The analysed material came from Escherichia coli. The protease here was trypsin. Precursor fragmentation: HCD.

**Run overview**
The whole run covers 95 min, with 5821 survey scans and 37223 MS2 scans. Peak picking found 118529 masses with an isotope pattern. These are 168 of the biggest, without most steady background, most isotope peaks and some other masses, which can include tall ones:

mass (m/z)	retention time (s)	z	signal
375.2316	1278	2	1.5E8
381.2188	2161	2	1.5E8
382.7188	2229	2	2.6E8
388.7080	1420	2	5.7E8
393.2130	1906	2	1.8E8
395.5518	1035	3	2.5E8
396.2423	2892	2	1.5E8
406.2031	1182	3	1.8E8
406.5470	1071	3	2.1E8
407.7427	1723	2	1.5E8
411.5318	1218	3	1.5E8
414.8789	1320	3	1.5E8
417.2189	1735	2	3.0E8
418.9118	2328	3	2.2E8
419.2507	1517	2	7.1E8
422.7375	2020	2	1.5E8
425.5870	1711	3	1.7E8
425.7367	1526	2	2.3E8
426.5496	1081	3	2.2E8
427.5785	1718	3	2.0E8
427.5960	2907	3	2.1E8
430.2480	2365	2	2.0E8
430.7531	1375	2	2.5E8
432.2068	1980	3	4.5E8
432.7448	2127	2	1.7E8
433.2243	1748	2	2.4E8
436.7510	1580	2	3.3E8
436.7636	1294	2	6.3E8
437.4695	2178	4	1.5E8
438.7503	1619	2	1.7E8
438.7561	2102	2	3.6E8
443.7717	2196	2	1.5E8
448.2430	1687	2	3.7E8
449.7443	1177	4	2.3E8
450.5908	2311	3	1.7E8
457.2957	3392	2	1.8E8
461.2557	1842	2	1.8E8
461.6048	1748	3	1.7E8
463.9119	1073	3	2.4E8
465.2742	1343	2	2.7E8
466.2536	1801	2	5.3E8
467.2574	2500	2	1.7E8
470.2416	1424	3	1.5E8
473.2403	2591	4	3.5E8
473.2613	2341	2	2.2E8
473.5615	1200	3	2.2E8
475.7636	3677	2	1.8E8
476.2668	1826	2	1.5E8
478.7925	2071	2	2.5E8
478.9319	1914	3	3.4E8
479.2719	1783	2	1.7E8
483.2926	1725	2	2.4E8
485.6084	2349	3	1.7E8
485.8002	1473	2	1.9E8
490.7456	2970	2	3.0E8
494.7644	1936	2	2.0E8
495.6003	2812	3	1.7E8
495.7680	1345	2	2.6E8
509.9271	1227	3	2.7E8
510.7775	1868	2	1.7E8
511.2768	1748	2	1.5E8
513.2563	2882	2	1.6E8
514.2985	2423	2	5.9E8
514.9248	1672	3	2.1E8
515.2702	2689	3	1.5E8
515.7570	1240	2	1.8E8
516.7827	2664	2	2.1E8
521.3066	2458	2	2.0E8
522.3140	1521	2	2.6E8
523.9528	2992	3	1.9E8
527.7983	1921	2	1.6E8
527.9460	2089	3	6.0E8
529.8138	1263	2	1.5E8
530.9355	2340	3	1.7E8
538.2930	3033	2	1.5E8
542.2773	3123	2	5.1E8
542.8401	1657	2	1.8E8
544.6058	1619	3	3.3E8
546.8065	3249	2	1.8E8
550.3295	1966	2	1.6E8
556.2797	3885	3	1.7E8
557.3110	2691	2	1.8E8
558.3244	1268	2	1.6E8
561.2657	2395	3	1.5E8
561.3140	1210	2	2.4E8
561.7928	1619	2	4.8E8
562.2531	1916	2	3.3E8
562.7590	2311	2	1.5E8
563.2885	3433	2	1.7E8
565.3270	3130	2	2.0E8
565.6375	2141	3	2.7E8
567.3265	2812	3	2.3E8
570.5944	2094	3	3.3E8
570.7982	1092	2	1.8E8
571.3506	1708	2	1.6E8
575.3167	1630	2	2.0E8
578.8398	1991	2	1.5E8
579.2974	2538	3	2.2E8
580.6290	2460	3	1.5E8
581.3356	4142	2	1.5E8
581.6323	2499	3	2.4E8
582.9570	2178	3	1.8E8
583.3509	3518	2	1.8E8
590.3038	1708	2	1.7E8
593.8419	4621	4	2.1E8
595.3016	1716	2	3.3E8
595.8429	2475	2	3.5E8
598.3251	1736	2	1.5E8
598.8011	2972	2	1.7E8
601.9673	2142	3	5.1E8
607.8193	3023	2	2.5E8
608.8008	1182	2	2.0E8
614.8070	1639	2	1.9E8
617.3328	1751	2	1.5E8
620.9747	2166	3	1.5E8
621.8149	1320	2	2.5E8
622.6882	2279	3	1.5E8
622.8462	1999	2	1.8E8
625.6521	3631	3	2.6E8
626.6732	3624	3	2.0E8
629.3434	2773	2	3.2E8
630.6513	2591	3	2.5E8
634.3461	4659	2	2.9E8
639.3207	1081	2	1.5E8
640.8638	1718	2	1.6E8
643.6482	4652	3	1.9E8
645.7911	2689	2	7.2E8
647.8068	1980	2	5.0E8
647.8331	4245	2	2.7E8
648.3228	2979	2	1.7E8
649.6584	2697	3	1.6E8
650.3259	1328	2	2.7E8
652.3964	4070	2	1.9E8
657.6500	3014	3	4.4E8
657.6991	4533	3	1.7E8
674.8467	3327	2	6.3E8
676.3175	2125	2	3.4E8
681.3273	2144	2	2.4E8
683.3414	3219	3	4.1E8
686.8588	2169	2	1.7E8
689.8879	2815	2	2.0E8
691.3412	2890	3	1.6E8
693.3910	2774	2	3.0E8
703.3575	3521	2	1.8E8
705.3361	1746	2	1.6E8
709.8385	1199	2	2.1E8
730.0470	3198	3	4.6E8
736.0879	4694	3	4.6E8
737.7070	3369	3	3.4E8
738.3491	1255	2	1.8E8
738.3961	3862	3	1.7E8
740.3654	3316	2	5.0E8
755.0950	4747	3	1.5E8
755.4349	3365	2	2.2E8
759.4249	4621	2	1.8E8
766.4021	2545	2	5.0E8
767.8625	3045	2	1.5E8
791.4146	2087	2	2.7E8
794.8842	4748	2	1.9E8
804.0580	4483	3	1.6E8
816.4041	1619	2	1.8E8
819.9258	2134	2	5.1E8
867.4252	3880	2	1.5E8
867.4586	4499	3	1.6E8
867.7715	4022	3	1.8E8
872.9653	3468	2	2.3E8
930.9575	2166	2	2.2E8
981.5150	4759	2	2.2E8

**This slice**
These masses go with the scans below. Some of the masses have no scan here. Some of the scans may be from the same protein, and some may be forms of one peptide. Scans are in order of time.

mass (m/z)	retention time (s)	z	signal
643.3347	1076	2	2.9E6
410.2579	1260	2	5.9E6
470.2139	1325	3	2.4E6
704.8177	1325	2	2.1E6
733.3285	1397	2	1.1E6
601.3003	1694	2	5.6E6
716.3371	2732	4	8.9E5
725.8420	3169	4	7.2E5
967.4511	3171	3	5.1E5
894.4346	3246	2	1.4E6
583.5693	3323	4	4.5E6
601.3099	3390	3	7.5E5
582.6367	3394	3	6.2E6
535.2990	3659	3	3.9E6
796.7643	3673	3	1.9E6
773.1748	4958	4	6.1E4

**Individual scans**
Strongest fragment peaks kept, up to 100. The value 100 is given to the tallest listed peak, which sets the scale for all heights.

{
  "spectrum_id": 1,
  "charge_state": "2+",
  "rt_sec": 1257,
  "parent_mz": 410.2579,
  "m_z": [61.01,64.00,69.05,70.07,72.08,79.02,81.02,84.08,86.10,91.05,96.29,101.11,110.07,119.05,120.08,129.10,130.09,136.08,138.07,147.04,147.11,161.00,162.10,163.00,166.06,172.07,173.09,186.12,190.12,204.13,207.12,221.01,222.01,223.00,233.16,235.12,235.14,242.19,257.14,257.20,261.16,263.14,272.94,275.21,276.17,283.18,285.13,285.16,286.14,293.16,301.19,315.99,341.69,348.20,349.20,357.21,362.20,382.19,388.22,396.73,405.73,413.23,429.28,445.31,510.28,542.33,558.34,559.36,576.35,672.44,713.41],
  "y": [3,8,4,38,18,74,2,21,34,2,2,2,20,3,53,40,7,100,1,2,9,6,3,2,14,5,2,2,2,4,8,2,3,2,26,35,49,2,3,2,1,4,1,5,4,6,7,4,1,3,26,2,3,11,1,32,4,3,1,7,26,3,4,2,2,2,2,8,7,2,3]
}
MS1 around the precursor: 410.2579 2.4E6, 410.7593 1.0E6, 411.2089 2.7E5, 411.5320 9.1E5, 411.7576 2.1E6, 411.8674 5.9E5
Peak identities: 147.11 y1+ +K | 275.21 y2+ +K | 445.31 y4+ +GL | 559.36 y5+ +N | 672.44 y6+ +I | 261.16 b2+ +FI | 129.10 y1-H2O+ | 130.09 y1-NH3+ | 257.20 y2-H2O+ | 542.33 y5-NH3+ | 233.16 a2+ | 84.08 Imm-K-NH3 | 86.10 Imm-L/I | 101.11 Imm-K | 120.08 Imm-F
Candidate: FINGLKK
How sure: 0.99

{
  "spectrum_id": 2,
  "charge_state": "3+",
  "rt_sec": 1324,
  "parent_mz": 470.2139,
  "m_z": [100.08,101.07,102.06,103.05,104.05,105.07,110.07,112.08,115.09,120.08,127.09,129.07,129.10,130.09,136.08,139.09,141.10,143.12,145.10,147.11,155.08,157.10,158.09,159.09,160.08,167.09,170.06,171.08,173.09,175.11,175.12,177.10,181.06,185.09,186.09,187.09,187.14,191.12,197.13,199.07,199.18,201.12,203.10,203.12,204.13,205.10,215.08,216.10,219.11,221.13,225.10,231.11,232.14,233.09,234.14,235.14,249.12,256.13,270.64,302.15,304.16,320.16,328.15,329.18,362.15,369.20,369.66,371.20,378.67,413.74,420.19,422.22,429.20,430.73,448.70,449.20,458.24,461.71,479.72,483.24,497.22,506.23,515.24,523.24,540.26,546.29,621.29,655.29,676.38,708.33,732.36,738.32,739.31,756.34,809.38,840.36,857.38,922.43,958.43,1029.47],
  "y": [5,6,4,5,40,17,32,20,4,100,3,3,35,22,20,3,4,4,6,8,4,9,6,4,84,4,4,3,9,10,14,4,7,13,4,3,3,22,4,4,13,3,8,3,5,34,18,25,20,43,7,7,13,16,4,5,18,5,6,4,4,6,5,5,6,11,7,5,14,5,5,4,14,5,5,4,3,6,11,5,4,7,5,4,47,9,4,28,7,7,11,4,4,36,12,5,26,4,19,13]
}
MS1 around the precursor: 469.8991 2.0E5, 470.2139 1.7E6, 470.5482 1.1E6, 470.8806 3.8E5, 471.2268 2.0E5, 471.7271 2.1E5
Peak identities: 175.12 y1+ +R | 232.14 y2+ +G | 369.20 y3+ +H | 483.24 y4+ +N | 540.26 y5+ +G | 270.64 y5++ | 655.29 y6+ +D | 328.15 y6++ | 756.34 y7+ +T | 378.67 y7++ | 857.38 y8+ +T | 429.20 y8++ | 958.43 y9+ +T | 479.72 y9++ | 1029.47 y10+ +A | 515.24 y10++ | 233.09 b2+ +MT | 158.09 y1-NH3+ | 523.24 y5-NH3+ | 738.32 y7-H2O+ | 739.31 y7-NH3+ | 369.66 y7-H2O++ | 840.36 y8-NH3+ | 420.19 y8-H2O++ | 506.23 y10-H2O++ | 215.08 b2-H2O+ | 362.15 b3-H2O+ | 205.10 a2+ | 145.10 int. AT-CO | 155.08 int. AT-H2O | 173.09 int. AT | 185.09 int. TT-H2O | 191.12 int. FA-CO | 203.10 int. TT | 219.11 int. FA | 221.13 int. TF-CO | 231.11 int. TF-H2O | 249.12 int. TF | 302.15 int. TFA-H2O | 320.16 int. TFA | 104.05 Imm-M | 110.07 Imm-H | 120.08 Imm-F
Candidate: MTFATTTDGNHGR
How sure: 0.99

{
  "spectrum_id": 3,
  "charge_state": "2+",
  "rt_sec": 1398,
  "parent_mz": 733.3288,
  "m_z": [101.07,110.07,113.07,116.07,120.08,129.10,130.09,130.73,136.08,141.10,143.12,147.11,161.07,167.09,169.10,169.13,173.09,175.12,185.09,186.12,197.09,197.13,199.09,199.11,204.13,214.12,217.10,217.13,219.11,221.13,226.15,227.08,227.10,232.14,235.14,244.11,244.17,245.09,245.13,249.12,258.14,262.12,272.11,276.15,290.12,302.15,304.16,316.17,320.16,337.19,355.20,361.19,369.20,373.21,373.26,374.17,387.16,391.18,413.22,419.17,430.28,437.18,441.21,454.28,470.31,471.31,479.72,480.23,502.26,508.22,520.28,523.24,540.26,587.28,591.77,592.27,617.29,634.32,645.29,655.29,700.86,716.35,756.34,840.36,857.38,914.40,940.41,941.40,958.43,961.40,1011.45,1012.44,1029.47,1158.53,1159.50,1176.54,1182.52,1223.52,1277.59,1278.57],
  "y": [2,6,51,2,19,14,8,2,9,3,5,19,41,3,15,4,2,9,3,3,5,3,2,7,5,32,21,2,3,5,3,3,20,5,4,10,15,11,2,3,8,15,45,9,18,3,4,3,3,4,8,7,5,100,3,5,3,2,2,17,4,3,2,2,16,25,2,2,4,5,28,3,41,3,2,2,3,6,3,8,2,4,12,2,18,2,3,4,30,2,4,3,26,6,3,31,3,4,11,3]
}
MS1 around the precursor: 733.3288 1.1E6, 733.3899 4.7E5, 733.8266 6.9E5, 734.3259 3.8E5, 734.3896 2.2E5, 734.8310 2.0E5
Compared with scan 2, the neutral mass is about 57.02 Da heavier. Recurring here: that scan's y3+, y5+, y6+, y7+, y8+, y9+, y9++ and y10+. Moved by the same mass: that scan's b2+ to 290.12.
Peak identities: 175.12 y1+ +R | 232.14 y2+ +G | 369.20 y3+ +H | 540.26 y5+ +GN | 655.29 y6+ +D | 756.34 y7+ +T | 857.38 y8+ +T | 958.43 y9+ +T | 479.72 y9++ | 1029.47 y10+ +A | 1176.54 y11+ +F | 1277.59 y12+ +T | 290.12 b2+ +(+57.02)-MT | 437.18 b3+ +F | 508.22 b4+ +A | 523.24 y5-NH3+ | 840.36 y8-NH3+ | 941.40 y9-NH3+ | 1011.45 y10-H2O+ | 1012.44 y10-NH3+ | 1158.53 y11-H2O+ | 1159.50 y11-NH3+ | 272.11 b2-H2O+ | 419.17 b3-H2O+ | 161.07 a1+ | 262.12 a2+ | 173.09 int. AT | 219.11 int. FA | 221.13 int. TF-CO | 249.12 int. TF | 302.15 int. TFA-H2O | 320.16 int. TFA | 110.07 Imm-H | 120.08 Imm-F
Candidate: (+57.02)-MTFATTTDGNHGR
How sure: 0.75
Runners-up: M(+57.02)TFATTTDGNHGR 0.15
The doubt is over which residue is modified.

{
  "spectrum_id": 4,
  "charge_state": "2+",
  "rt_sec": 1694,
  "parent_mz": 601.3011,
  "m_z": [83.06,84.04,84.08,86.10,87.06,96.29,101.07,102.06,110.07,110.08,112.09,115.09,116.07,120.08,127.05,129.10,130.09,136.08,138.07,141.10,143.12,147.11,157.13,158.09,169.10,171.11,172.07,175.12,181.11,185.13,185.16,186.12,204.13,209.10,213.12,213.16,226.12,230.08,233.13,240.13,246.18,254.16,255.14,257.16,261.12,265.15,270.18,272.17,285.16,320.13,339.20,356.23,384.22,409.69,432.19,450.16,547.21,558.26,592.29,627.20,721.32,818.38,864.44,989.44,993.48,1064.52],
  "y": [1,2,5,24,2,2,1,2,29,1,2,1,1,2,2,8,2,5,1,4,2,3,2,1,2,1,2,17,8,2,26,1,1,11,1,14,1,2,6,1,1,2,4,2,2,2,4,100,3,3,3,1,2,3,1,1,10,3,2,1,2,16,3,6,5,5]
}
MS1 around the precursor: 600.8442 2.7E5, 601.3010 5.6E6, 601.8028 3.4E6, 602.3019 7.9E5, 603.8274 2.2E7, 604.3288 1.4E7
Peak identities: 175.12 y1+ +R | 272.17 y2+ +P | 558.26 y5+ +GND | 721.32 y6+ +Y | 818.38 y7+ +P | 409.69 y7++ | 989.44 y9+ +GN | 213.16 b2+ +VL | 270.18 b3+ +G | 384.22 b4+ +N | 158.09 y1-NH3+ | 254.16 y2-H2O+ | 255.14 y2-NH3+ | 185.16 a2+ | 356.23 a4+ | 143.12 int. LG-CO | 171.11 int. LG | 172.07 int. GN | 233.13 int. PY-CO | 261.12 int. PY | 285.16 int. LGN | 432.19 int. GNPY | 450.16 int. YGND | 547.21 int. PYGND | 86.10 Imm-L/I | 87.06 Imm-N | 112.09 Imm-R-NH3 | 136.08 Imm-Y
Candidate: VLGNPYGNDPR
How sure: 0.99

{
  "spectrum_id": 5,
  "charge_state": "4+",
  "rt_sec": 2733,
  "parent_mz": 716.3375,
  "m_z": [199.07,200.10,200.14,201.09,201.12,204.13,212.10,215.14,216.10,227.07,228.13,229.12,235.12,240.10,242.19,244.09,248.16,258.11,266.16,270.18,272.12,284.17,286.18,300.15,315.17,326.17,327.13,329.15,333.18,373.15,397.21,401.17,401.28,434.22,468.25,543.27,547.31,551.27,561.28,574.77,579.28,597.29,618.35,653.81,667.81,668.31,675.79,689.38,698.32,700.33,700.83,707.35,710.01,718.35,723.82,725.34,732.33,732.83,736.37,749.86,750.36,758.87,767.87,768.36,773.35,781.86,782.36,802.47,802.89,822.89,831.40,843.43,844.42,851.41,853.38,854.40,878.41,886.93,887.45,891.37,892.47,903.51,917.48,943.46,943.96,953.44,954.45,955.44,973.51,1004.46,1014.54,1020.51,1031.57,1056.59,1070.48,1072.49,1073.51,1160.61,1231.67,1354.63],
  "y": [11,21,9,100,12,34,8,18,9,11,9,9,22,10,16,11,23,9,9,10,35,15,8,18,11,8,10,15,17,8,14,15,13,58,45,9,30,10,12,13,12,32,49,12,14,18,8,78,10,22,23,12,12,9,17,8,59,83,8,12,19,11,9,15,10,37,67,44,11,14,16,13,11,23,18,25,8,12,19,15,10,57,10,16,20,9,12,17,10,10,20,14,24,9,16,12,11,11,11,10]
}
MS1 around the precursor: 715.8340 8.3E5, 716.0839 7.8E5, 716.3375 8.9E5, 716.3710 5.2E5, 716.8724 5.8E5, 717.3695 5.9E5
Peak identities: 248.16 y2+ +TK | 468.25 y4+ +GY | 597.29 y5+ +E | 854.40 y7+ +AW | 955.44 y8+ +T | 1070.48 y9+ +D | 953.44 y16++ | 215.14 b2+ +LT | 954.45 b8+ | 574.77 b10++ +HG | 667.81 b11++ +W | 732.33 b12++ +E | 781.86 b13++ +V | 831.40 b14++ +V | 579.28 y5-H2O+ | 1072.49 y18-H2O++ | 773.35 b13-NH3++ | 668.31 b11++ M+1 | 732.83 b12++ M+1 | 782.36 b13++ M+1
Candidate: LTM(+15.99)QHAQQHGWEVVQDTAWEGYTK via the M+3 peak
How sure: 0.98

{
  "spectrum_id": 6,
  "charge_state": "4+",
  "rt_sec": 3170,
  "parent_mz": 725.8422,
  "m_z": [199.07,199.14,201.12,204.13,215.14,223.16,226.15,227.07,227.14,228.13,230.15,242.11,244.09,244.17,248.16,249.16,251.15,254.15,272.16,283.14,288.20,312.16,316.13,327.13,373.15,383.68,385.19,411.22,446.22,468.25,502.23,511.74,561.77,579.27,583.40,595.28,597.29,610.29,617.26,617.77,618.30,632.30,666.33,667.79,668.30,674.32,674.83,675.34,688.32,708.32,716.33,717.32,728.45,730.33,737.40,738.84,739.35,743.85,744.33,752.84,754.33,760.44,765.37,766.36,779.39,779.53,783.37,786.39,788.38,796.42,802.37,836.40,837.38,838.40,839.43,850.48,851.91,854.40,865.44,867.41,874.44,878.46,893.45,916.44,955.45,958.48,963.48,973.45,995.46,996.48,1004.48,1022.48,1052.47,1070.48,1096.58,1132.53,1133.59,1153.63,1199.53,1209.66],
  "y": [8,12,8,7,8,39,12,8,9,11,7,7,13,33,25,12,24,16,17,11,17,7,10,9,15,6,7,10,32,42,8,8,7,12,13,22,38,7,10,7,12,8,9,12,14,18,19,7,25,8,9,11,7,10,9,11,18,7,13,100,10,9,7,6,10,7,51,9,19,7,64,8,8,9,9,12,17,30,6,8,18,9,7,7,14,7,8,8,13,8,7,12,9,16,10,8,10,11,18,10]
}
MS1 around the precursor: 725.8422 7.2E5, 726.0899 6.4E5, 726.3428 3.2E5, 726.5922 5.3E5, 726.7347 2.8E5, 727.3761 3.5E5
Peak identities: 248.16 y2+ +TK | 411.22 y3+ +Y | 468.25 y4+ +G | 597.29 y5+ +E | 783.37 y6+ +W | 854.40 y7+ +A | 955.45 y8+ +T | 1070.48 y9+ +D | 272.16 b2+ +(+57.02)-LT | 739.35 b6+ | 867.41 b7+ +Q | 995.46 b8+ +Q | 1132.53 b9+ +H | 595.28 b10++ +G | 688.32 b11++ +W | 752.84 b12++ +E | 502.23 b12+++ | 802.37 b13++ +V | 851.91 b14++ +V | 973.45 b16++ +QD | 230.15 y2-H2O+ | 579.27 y5-H2O+ | 383.68 y6-NH3++ | 836.40 y7-H2O+ | 837.38 y7-NH3+ | 1052.47 y9-H2O+ | 254.15 b2-H2O+ | 385.19 b3-H2O+ | 744.33 b12-NH3++ | 244.17 a2+ | 199.14 int. VV | 228.13 int. VQ | 244.09 int. QD | 316.13 int. WE | 373.15 int. GWE
Candidate: (+57.02)-LTMQHAQQHGWEVVQDTAWEGYTK
How sure: 0.70
Runners-up: another sequence or form 0.30

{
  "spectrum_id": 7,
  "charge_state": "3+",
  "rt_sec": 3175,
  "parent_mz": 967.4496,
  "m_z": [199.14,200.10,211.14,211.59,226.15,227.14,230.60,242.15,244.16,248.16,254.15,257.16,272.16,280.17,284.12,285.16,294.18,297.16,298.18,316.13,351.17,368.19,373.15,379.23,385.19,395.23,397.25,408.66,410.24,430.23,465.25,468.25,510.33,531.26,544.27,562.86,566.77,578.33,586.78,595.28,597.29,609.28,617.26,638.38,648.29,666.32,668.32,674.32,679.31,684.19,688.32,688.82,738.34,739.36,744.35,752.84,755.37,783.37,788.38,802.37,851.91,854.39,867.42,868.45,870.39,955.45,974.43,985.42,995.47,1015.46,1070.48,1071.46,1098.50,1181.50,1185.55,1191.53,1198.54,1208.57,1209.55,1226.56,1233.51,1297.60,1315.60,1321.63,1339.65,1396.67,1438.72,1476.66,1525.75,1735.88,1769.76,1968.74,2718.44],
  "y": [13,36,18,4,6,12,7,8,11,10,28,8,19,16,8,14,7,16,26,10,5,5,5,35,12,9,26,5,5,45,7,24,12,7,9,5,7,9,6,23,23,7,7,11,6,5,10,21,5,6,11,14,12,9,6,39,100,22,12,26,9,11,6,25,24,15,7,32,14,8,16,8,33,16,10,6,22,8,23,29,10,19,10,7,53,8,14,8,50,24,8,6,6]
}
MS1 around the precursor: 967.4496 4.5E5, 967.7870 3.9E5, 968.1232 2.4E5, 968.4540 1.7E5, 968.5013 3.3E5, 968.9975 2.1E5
Peak identities: 248.16 y2+ +TK | 468.25 y4+ +GY | 597.29 y5+ +E | 783.37 y6+ +W | 854.39 y7+ +A | 955.45 y8+ +T | 1070.48 y9+ +D | 1198.54 y10+ +Q | 1297.60 y11+ +V | 1396.67 y12+ +V | 1185.55 y20++ | 272.16 b2+ +(+57.02)-LT | 531.26 b4+ +MQ | 668.32 b5+ +H | 739.36 b6+ +A | 867.42 b7+ +Q | 995.47 b8+ +Q | 566.77 b9++ +H | 595.28 b10++ +G | 688.32 b11++ +W | 752.84 b12++ +E | 802.37 b13++ +V | 851.91 b14++ +V | 1181.50 y10-NH3+ | 254.15 b2-H2O+ | 385.19 b3-H2O+ | 679.31 b11-H2O++ | 1015.46 b17-NH3++ | 244.16 a2+ | 373.15 int. GWE | 688.82 b11++ M+1
Candidate: (+57.02)-LTMQHAQQHGWEVVQDTAWEGYTK
How sure: 0.65
Runners-up: another sequence or form 0.35

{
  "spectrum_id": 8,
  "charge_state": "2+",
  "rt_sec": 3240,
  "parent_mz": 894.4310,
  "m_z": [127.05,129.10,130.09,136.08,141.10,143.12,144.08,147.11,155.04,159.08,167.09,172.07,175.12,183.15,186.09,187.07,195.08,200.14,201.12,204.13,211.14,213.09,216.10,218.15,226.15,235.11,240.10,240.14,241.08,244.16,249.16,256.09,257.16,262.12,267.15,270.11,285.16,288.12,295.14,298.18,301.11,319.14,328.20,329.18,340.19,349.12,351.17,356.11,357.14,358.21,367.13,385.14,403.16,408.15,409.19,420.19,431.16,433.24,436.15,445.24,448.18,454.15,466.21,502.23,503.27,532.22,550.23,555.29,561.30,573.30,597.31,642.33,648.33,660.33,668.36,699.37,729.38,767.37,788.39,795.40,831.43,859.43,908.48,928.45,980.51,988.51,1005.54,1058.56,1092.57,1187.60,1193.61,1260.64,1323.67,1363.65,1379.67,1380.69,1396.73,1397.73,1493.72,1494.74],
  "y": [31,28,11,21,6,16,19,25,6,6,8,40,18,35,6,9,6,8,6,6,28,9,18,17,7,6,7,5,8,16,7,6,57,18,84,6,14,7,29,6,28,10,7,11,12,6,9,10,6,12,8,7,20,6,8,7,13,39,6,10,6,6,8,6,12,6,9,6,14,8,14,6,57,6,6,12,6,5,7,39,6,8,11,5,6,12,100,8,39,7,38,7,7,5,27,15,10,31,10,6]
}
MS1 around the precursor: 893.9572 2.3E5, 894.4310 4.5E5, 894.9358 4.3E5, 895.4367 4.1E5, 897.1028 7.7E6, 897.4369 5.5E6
Peak identities: 147.11 y1+ +K | 218.15 y2+ +A | 433.24 y4+ +SQ | 561.30 y5+ +Q | 648.33 y6+ +S | 795.40 y7+ +F | 908.48 y8+ +L | 1005.54 y9+ +P | 503.27 y9++ | 1092.57 y10+ +S | 1193.61 y11+ +T | 597.31 y11++ | 1379.67 y13+ +GE | 1493.72 y14+ +N | 295.14 b2+ +FF | 409.19 b3+ +N | 466.21 b4+ +G | 129.10 y1-H2O+ | 130.09 y1-NH3+ | 200.14 y2-H2O+ | 201.12 y2-NH3+ | 328.20 y3-H2O+ | 329.18 y3-NH3+ | 988.51 y9-NH3+ | 267.15 a2+ | 144.08 int. NG-CO | 159.08 int. GE-CO | 172.07 int. NG | 183.15 int. PL-CO | 187.07 int. GE | 211.14 int. PL | 216.10 int. SQ | 235.11 int. FS | 262.12 int. FN | 270.11 int. GET-H2O | 288.12 int. GET | 298.18 int. SPL | 301.11 int. NGE | 319.14 int. FNG | 358.21 int. PLF | 445.24 int. SPLF | 448.18 int. FNGE | 573.30 int. PLFSQ | 660.33 int. PLFSQS
Candidate: FFNGETSPLFSQSQAK
How sure: 0.99

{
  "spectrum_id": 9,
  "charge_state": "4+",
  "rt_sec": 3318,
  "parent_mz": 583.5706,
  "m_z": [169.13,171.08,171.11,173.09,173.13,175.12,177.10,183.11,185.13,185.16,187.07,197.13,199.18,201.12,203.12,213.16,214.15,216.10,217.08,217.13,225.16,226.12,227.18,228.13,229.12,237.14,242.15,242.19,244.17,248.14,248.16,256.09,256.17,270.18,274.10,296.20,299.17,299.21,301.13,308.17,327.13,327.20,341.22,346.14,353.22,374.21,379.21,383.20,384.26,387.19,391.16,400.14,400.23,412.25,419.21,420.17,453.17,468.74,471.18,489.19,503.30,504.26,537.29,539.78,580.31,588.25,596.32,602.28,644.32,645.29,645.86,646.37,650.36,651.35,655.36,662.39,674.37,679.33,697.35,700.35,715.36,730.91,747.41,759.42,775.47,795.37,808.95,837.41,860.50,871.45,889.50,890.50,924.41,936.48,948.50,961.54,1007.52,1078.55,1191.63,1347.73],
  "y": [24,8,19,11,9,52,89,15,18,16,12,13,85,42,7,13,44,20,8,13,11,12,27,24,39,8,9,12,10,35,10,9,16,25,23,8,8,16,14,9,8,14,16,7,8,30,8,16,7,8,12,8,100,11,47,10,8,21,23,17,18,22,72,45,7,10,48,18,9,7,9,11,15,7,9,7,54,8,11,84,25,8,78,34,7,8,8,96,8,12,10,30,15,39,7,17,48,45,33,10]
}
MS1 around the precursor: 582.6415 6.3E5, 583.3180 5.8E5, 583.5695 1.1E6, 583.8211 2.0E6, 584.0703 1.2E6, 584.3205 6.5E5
Peak identities: 175.12 y1+ +R | 400.23 y3+ +PQ | 537.29 y4+ +H | 700.35 y5+ +Y | 837.41 y6+ +H | 419.21 y6++ | 936.48 y7+ +V | 468.74 y7++ | 1007.52 y8+ +A | 504.26 y8++ | 1078.55 y9+ +A | 539.78 y9++ | 1191.63 y10+ +L | 596.32 y10++ | 645.86 y11++ +V | 1347.73 y12+ +G | 674.37 y12++ | 730.91 y13++ +L | 759.42 y14++ +G | 808.95 y15++ +V | 227.18 b2+ +II | 644.32 b7+ | 715.36 b8+ +A | 871.45 b10+ +VG | 383.20 y3-NH3+ | 296.20 b3-H2O+ | 353.22 b4-H2O+ | 697.35 b8-H2O+ | 199.18 a2+ | 171.11 int. AV | 173.13 int. IS-CO | 183.11 int. IS-H2O | 185.13 int. LA | 185.16 int. VL-CO | 187.07 int. GE | 201.12 int. IS | 213.16 int. VL | 216.10 int. SGA | 217.08 int. ES | 226.12 int. PQ | 228.13 int. GAV | 237.14 int. VH | 242.15 int. AAV | 256.09 int. SGE-H2O | 256.17 int. LAA | 270.18 int. VGL | 274.10 int. SGE | 301.13 int. HY | 308.17 int. AVH | 327.20 int. VGLG | 341.22 int. AVGL | 379.21 int. AAVH | 646.37 y11++ M+1
Candidate: IISGESGAVGLGVLAAVHYHPQR
How sure: 0.99

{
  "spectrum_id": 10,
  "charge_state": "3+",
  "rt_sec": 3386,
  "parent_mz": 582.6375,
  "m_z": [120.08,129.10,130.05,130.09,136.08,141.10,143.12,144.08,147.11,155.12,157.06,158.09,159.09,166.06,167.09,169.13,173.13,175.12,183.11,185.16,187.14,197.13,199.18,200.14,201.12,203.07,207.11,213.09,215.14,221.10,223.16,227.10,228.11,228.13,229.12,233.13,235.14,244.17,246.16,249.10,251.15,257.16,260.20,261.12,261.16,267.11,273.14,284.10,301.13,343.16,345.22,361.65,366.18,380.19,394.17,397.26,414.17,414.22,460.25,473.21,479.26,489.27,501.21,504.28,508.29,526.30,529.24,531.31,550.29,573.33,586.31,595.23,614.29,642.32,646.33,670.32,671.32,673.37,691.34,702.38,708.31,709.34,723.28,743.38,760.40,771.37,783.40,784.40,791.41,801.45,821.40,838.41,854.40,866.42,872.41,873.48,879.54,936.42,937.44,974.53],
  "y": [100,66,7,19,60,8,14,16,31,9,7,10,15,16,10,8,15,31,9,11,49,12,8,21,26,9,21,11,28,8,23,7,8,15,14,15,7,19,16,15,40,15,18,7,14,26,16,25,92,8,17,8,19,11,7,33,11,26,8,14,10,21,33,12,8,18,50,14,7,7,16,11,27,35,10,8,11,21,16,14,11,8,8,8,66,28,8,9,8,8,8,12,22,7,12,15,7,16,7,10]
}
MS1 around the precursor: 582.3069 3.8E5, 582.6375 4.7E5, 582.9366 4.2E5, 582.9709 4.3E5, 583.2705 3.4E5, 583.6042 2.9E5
Peak identities: 147.11 y1+ +K | 260.20 y2+ +L | 397.26 y3+ +H | 526.30 y4+ +E | 673.37 y5+ +F | 760.40 y6+ +S | 873.48 y7+ +L | 974.53 y8+ +T | 791.41 y13++ | 301.13 b2+ +YH | 529.24 b4+ +LD | 642.32 b5+ +I | 771.37 b6+ +E | 872.41 b7+ +T | 129.10 y1-H2O+ | 130.09 y1-NH3+ | 508.29 y4-H2O+ | 479.26 y8-NH3++ | 854.40 b7-H2O+ | 273.14 a2+ | 366.18 int. HLD | 380.19 int. EHL | 414.17 int. FEH | 501.21 int. SFEH | 120.08 Imm-F | 136.08 Imm-Y
Candidate: YHLDIETLSFEHLK via the M+1 peak
How sure: 0.99

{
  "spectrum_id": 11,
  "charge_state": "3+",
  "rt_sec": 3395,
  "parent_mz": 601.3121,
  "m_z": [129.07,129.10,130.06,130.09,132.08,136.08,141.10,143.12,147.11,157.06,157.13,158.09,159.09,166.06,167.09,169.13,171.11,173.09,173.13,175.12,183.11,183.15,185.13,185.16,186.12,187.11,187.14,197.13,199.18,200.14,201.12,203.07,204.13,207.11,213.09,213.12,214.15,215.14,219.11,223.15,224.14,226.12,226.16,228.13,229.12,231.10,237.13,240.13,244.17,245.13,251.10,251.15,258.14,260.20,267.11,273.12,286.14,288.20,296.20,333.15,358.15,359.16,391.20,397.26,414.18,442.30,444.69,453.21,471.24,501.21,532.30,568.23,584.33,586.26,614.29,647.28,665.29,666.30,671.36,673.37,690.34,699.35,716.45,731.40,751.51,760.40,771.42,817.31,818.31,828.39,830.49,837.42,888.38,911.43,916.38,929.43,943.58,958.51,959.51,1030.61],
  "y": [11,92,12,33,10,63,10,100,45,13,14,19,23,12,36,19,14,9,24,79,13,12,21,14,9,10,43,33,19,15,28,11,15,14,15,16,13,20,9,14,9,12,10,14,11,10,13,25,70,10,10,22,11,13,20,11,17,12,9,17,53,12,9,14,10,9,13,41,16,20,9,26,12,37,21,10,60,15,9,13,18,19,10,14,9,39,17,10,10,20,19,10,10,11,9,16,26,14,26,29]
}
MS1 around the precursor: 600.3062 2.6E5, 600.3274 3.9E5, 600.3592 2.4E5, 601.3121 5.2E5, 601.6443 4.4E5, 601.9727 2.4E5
Peak identities: 147.11 y1+ +K | 260.20 y2+ +L | 397.26 y3+ +H | 673.37 y5+ +FE | 760.40 y6+ +S | 358.15 b2+ +(+57.02)-YH | 471.24 b3+ +L | 586.26 b4+ +D | 699.35 b5+ +I | 828.39 b6+ +E | 929.43 b7+ +T | 129.10 y1-H2O+ | 130.09 y1-NH3+ | 911.43 b7-H2O+ | 136.08 Imm-Y
Candidate: (+57.02)-YHLDIETLSFEHLK
How sure: 0.25
Runners-up: YH(+57.02)LDIETLSFEHLK 0.10; another sequence or form 0.65
The doubt is over which residue is modified.

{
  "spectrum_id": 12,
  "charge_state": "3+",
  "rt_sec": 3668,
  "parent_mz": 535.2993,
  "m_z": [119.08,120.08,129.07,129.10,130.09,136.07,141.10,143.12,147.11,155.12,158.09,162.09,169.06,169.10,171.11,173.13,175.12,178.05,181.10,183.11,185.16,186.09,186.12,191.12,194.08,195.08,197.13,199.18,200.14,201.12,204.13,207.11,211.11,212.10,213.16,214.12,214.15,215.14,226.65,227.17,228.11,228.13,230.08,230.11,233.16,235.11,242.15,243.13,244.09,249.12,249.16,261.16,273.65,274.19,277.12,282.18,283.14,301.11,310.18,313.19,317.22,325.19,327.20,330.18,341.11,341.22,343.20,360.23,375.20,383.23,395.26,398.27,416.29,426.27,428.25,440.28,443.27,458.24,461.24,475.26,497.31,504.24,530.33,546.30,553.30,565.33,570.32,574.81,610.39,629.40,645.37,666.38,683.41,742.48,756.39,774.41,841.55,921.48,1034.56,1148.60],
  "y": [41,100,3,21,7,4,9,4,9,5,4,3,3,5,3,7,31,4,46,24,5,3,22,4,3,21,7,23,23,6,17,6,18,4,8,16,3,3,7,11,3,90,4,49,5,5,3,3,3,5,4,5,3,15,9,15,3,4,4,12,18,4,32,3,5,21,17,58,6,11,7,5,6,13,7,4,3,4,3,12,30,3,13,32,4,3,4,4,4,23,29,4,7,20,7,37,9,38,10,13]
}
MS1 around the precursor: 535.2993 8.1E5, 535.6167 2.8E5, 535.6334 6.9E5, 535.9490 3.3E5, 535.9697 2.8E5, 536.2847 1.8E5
Peak identities: 175.12 y1+ +R | 360.23 y3+ +GK | 475.26 y4+ +D | 546.30 y5+ +A | 273.65 y5++ | 645.37 y6+ +V | 774.41 y7+ +E | 921.48 y8+ +F | 461.24 y8++ | 1034.56 y9+ +L | 1148.60 y10+ +N | 574.81 y10++ | 230.11 b2+ +TQ | 343.20 b3+ +L | 570.32 b5+ +IN | 683.41 b6+ +L | 158.09 y1-NH3+ | 458.24 y4-NH3+ | 756.39 y7-H2O+ | 212.10 b2-H2O+ | 325.19 b3-H2O+ | 553.30 b5-NH3+ | 666.38 b6-NH3+ | 244.09 int. ADG | 341.22 int. LIN | 375.20 int. NLF | 120.08 Imm-F
Candidate: TQLINLFEVADGKR
How sure: 0.99
Looks chimeric with: LNVLVNVLGK (2+), giving 147.11 y1+ | 204.13 y2+ | 228.13 b2+ | 317.22 y3+ | 327.20 b3+ | 416.29 y4+ | 440.28 b4+ | 530.33 y5+ | 629.40 y6+ | 742.48 y7+ | 841.55 y8+

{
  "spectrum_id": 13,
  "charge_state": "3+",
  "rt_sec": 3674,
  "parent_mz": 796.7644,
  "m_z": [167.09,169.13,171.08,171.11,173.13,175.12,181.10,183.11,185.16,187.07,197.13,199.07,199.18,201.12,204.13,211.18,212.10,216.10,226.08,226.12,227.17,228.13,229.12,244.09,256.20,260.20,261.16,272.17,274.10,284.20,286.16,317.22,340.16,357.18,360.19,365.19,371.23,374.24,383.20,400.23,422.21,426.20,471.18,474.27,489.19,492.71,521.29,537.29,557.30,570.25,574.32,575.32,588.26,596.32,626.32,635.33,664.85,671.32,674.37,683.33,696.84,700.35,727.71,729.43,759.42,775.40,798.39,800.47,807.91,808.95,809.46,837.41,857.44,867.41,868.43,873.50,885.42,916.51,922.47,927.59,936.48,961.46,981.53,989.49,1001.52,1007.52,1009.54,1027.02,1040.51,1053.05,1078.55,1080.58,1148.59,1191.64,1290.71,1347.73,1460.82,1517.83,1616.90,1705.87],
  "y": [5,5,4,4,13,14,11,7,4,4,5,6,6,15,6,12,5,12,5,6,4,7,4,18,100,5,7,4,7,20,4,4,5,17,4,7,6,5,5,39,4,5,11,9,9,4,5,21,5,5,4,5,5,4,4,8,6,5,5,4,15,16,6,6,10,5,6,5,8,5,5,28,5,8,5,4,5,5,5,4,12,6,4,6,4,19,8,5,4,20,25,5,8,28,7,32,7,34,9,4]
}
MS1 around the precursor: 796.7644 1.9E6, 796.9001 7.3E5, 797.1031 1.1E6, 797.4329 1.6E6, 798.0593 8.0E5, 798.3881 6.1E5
Relative to scan 9, the neutral mass is about 57.02 Da heavier. Shared peaks include scan 9's y8+, y9+, y10+, y10++, y12+, y12++, y14++ and y15++. Shifted by that mass: scan 9's b2+ to 284.20.
Peak identities: 175.12 y1+ +R | 400.23 y3+ +PQ | 537.29 y4+ +H | 700.35 y5+ +Y | 837.41 y6+ +H | 936.48 y7+ +V | 1007.52 y8+ +A | 1078.55 y9+ +A | 1191.64 y10+ +L | 596.32 y10++ | 1290.71 y11+ +V | 1347.73 y12+ +G | 674.37 y12++ | 1460.82 y13+ +L | 1517.83 y14+ +G | 759.42 y14++ | 1616.90 y15+ +V | 808.95 y15++ | 916.51 y18++ +SGA | 1009.54 y20++ +GE | 1053.05 y21++ +S | 171.11 b1+ +(+57.02)-I | 284.20 b2+ +I | 371.23 b3+ +S | 683.33 b7-H2O+ | 1080.58 b12-H2O+ | 256.20 a2+ | 173.13 int. IS-CO | 183.11 int. IS-H2O | 187.07 int. GE | 201.12 int. IS | 216.10 int. SGA | 226.12 int. PQ | 228.13 int. GAV | 274.10 int. SGE | 809.46 y15++ M+1
Candidate: (+57.02)-IISGESGAVGLGVLAAVHYHPQR
How sure: 0.85
Runners-up: another sequence or form 0.15

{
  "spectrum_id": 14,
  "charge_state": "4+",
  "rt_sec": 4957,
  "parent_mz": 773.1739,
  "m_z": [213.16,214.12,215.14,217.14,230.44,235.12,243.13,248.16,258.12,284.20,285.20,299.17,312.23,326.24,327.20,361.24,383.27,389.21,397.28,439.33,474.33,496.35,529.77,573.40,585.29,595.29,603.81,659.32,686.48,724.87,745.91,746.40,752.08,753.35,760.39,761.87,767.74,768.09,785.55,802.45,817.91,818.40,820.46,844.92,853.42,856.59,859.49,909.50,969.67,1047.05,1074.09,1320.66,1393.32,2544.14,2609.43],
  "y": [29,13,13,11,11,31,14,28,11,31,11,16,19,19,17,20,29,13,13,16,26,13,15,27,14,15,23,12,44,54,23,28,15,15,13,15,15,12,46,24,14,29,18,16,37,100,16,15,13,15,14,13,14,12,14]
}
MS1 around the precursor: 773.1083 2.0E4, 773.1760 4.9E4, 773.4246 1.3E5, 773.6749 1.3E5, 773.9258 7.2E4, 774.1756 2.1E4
Peak identities: 248.16 y2+ +TK | 361.24 y3+ +L | 474.33 y4+ +L | 573.40 y5+ +V | 686.48 y6+ +L | 785.55 y7+ +V | 856.59 y8+ +A | 969.67 y9+ +I | 235.12 b2+ +HP | 603.81 b10++ | 724.87 b12++ +IE | 817.91 b13++ +W | 853.42 b14++ +A | 529.77 b9-NH3++ | 595.29 b10-NH3++ | 844.92 b14-NH3++ | 213.16 int. VL | 215.14 int. LT | 243.13 int. IE | 258.12 int. WA | 284.20 int. IAV | 299.17 int. NIA | 312.23 int. VLV | 326.24 int. LVL | 383.27 int. AVLV | 397.28 int. IAVL | 439.33 int. LVLL
Candidate: HPLKDLDQQMIEWAVDSNIAVLVLLTK
How sure: 0.99

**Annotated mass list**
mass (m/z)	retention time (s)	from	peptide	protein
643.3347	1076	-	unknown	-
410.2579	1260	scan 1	FINGLKK	rplT
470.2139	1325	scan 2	MTFATTTDGNHGR	ygeX
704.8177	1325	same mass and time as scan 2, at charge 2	MTFATTTDGNHGR	ygeX
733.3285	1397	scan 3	(+57.02)-MTFATTTDGNHGR (site uncertain)	ygeX
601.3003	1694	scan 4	VLGNPYGNDPR	ygeX
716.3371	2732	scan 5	LTM(+15.99)QHAQQHGWEVVQDTAWEGYTK via the M+3 peak	ygeX
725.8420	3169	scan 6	(+57.02)-LTMQHAQQHGWEVVQDTAWEGYTK (uncertain)	ygeX, if the peptide is right
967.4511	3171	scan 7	(+57.02)-LTMQHAQQHGWEVVQDTAWEGYTK (uncertain)	ygeX, if the peptide is right
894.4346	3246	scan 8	FFNGETSPLFSQSQAK	ygeX
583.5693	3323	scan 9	IISGESGAVGLGVLAAVHYHPQR	ygeX
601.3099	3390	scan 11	(+57.02)-YHLDIETLSFEHLK (only a guess)	ygeX, if the peptide is right
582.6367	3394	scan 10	YHLDIETLSFEHLK via the M+1 peak	ygeX
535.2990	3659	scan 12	TQLINLFEVADGKR	engB
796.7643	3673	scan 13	(+57.02)-IISGESGAVGLGVLAAVHYHPQR	ygeX
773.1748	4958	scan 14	HPLKDLDQQMIEWAVDSNIAVLVLLTK	engB

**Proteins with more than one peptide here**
- Scans 2, 3, 4, 5, 8, 9, 10 and 13: 6 peptides of Diaminopropionate ammonia-lyase (ygeX, P66901). These scans cover residues 15-30, 93-106, 113-125, 174-197 and 323-356 of its 398 residues. Scans 6, 7 and 11 may belong here too.
- Scans 12 and 14: 2 peptides of Probable GTP-binding protein EngB (engB, Q8X8H0). These scans cover residues 62-75 and 120-146 of its 210 residues.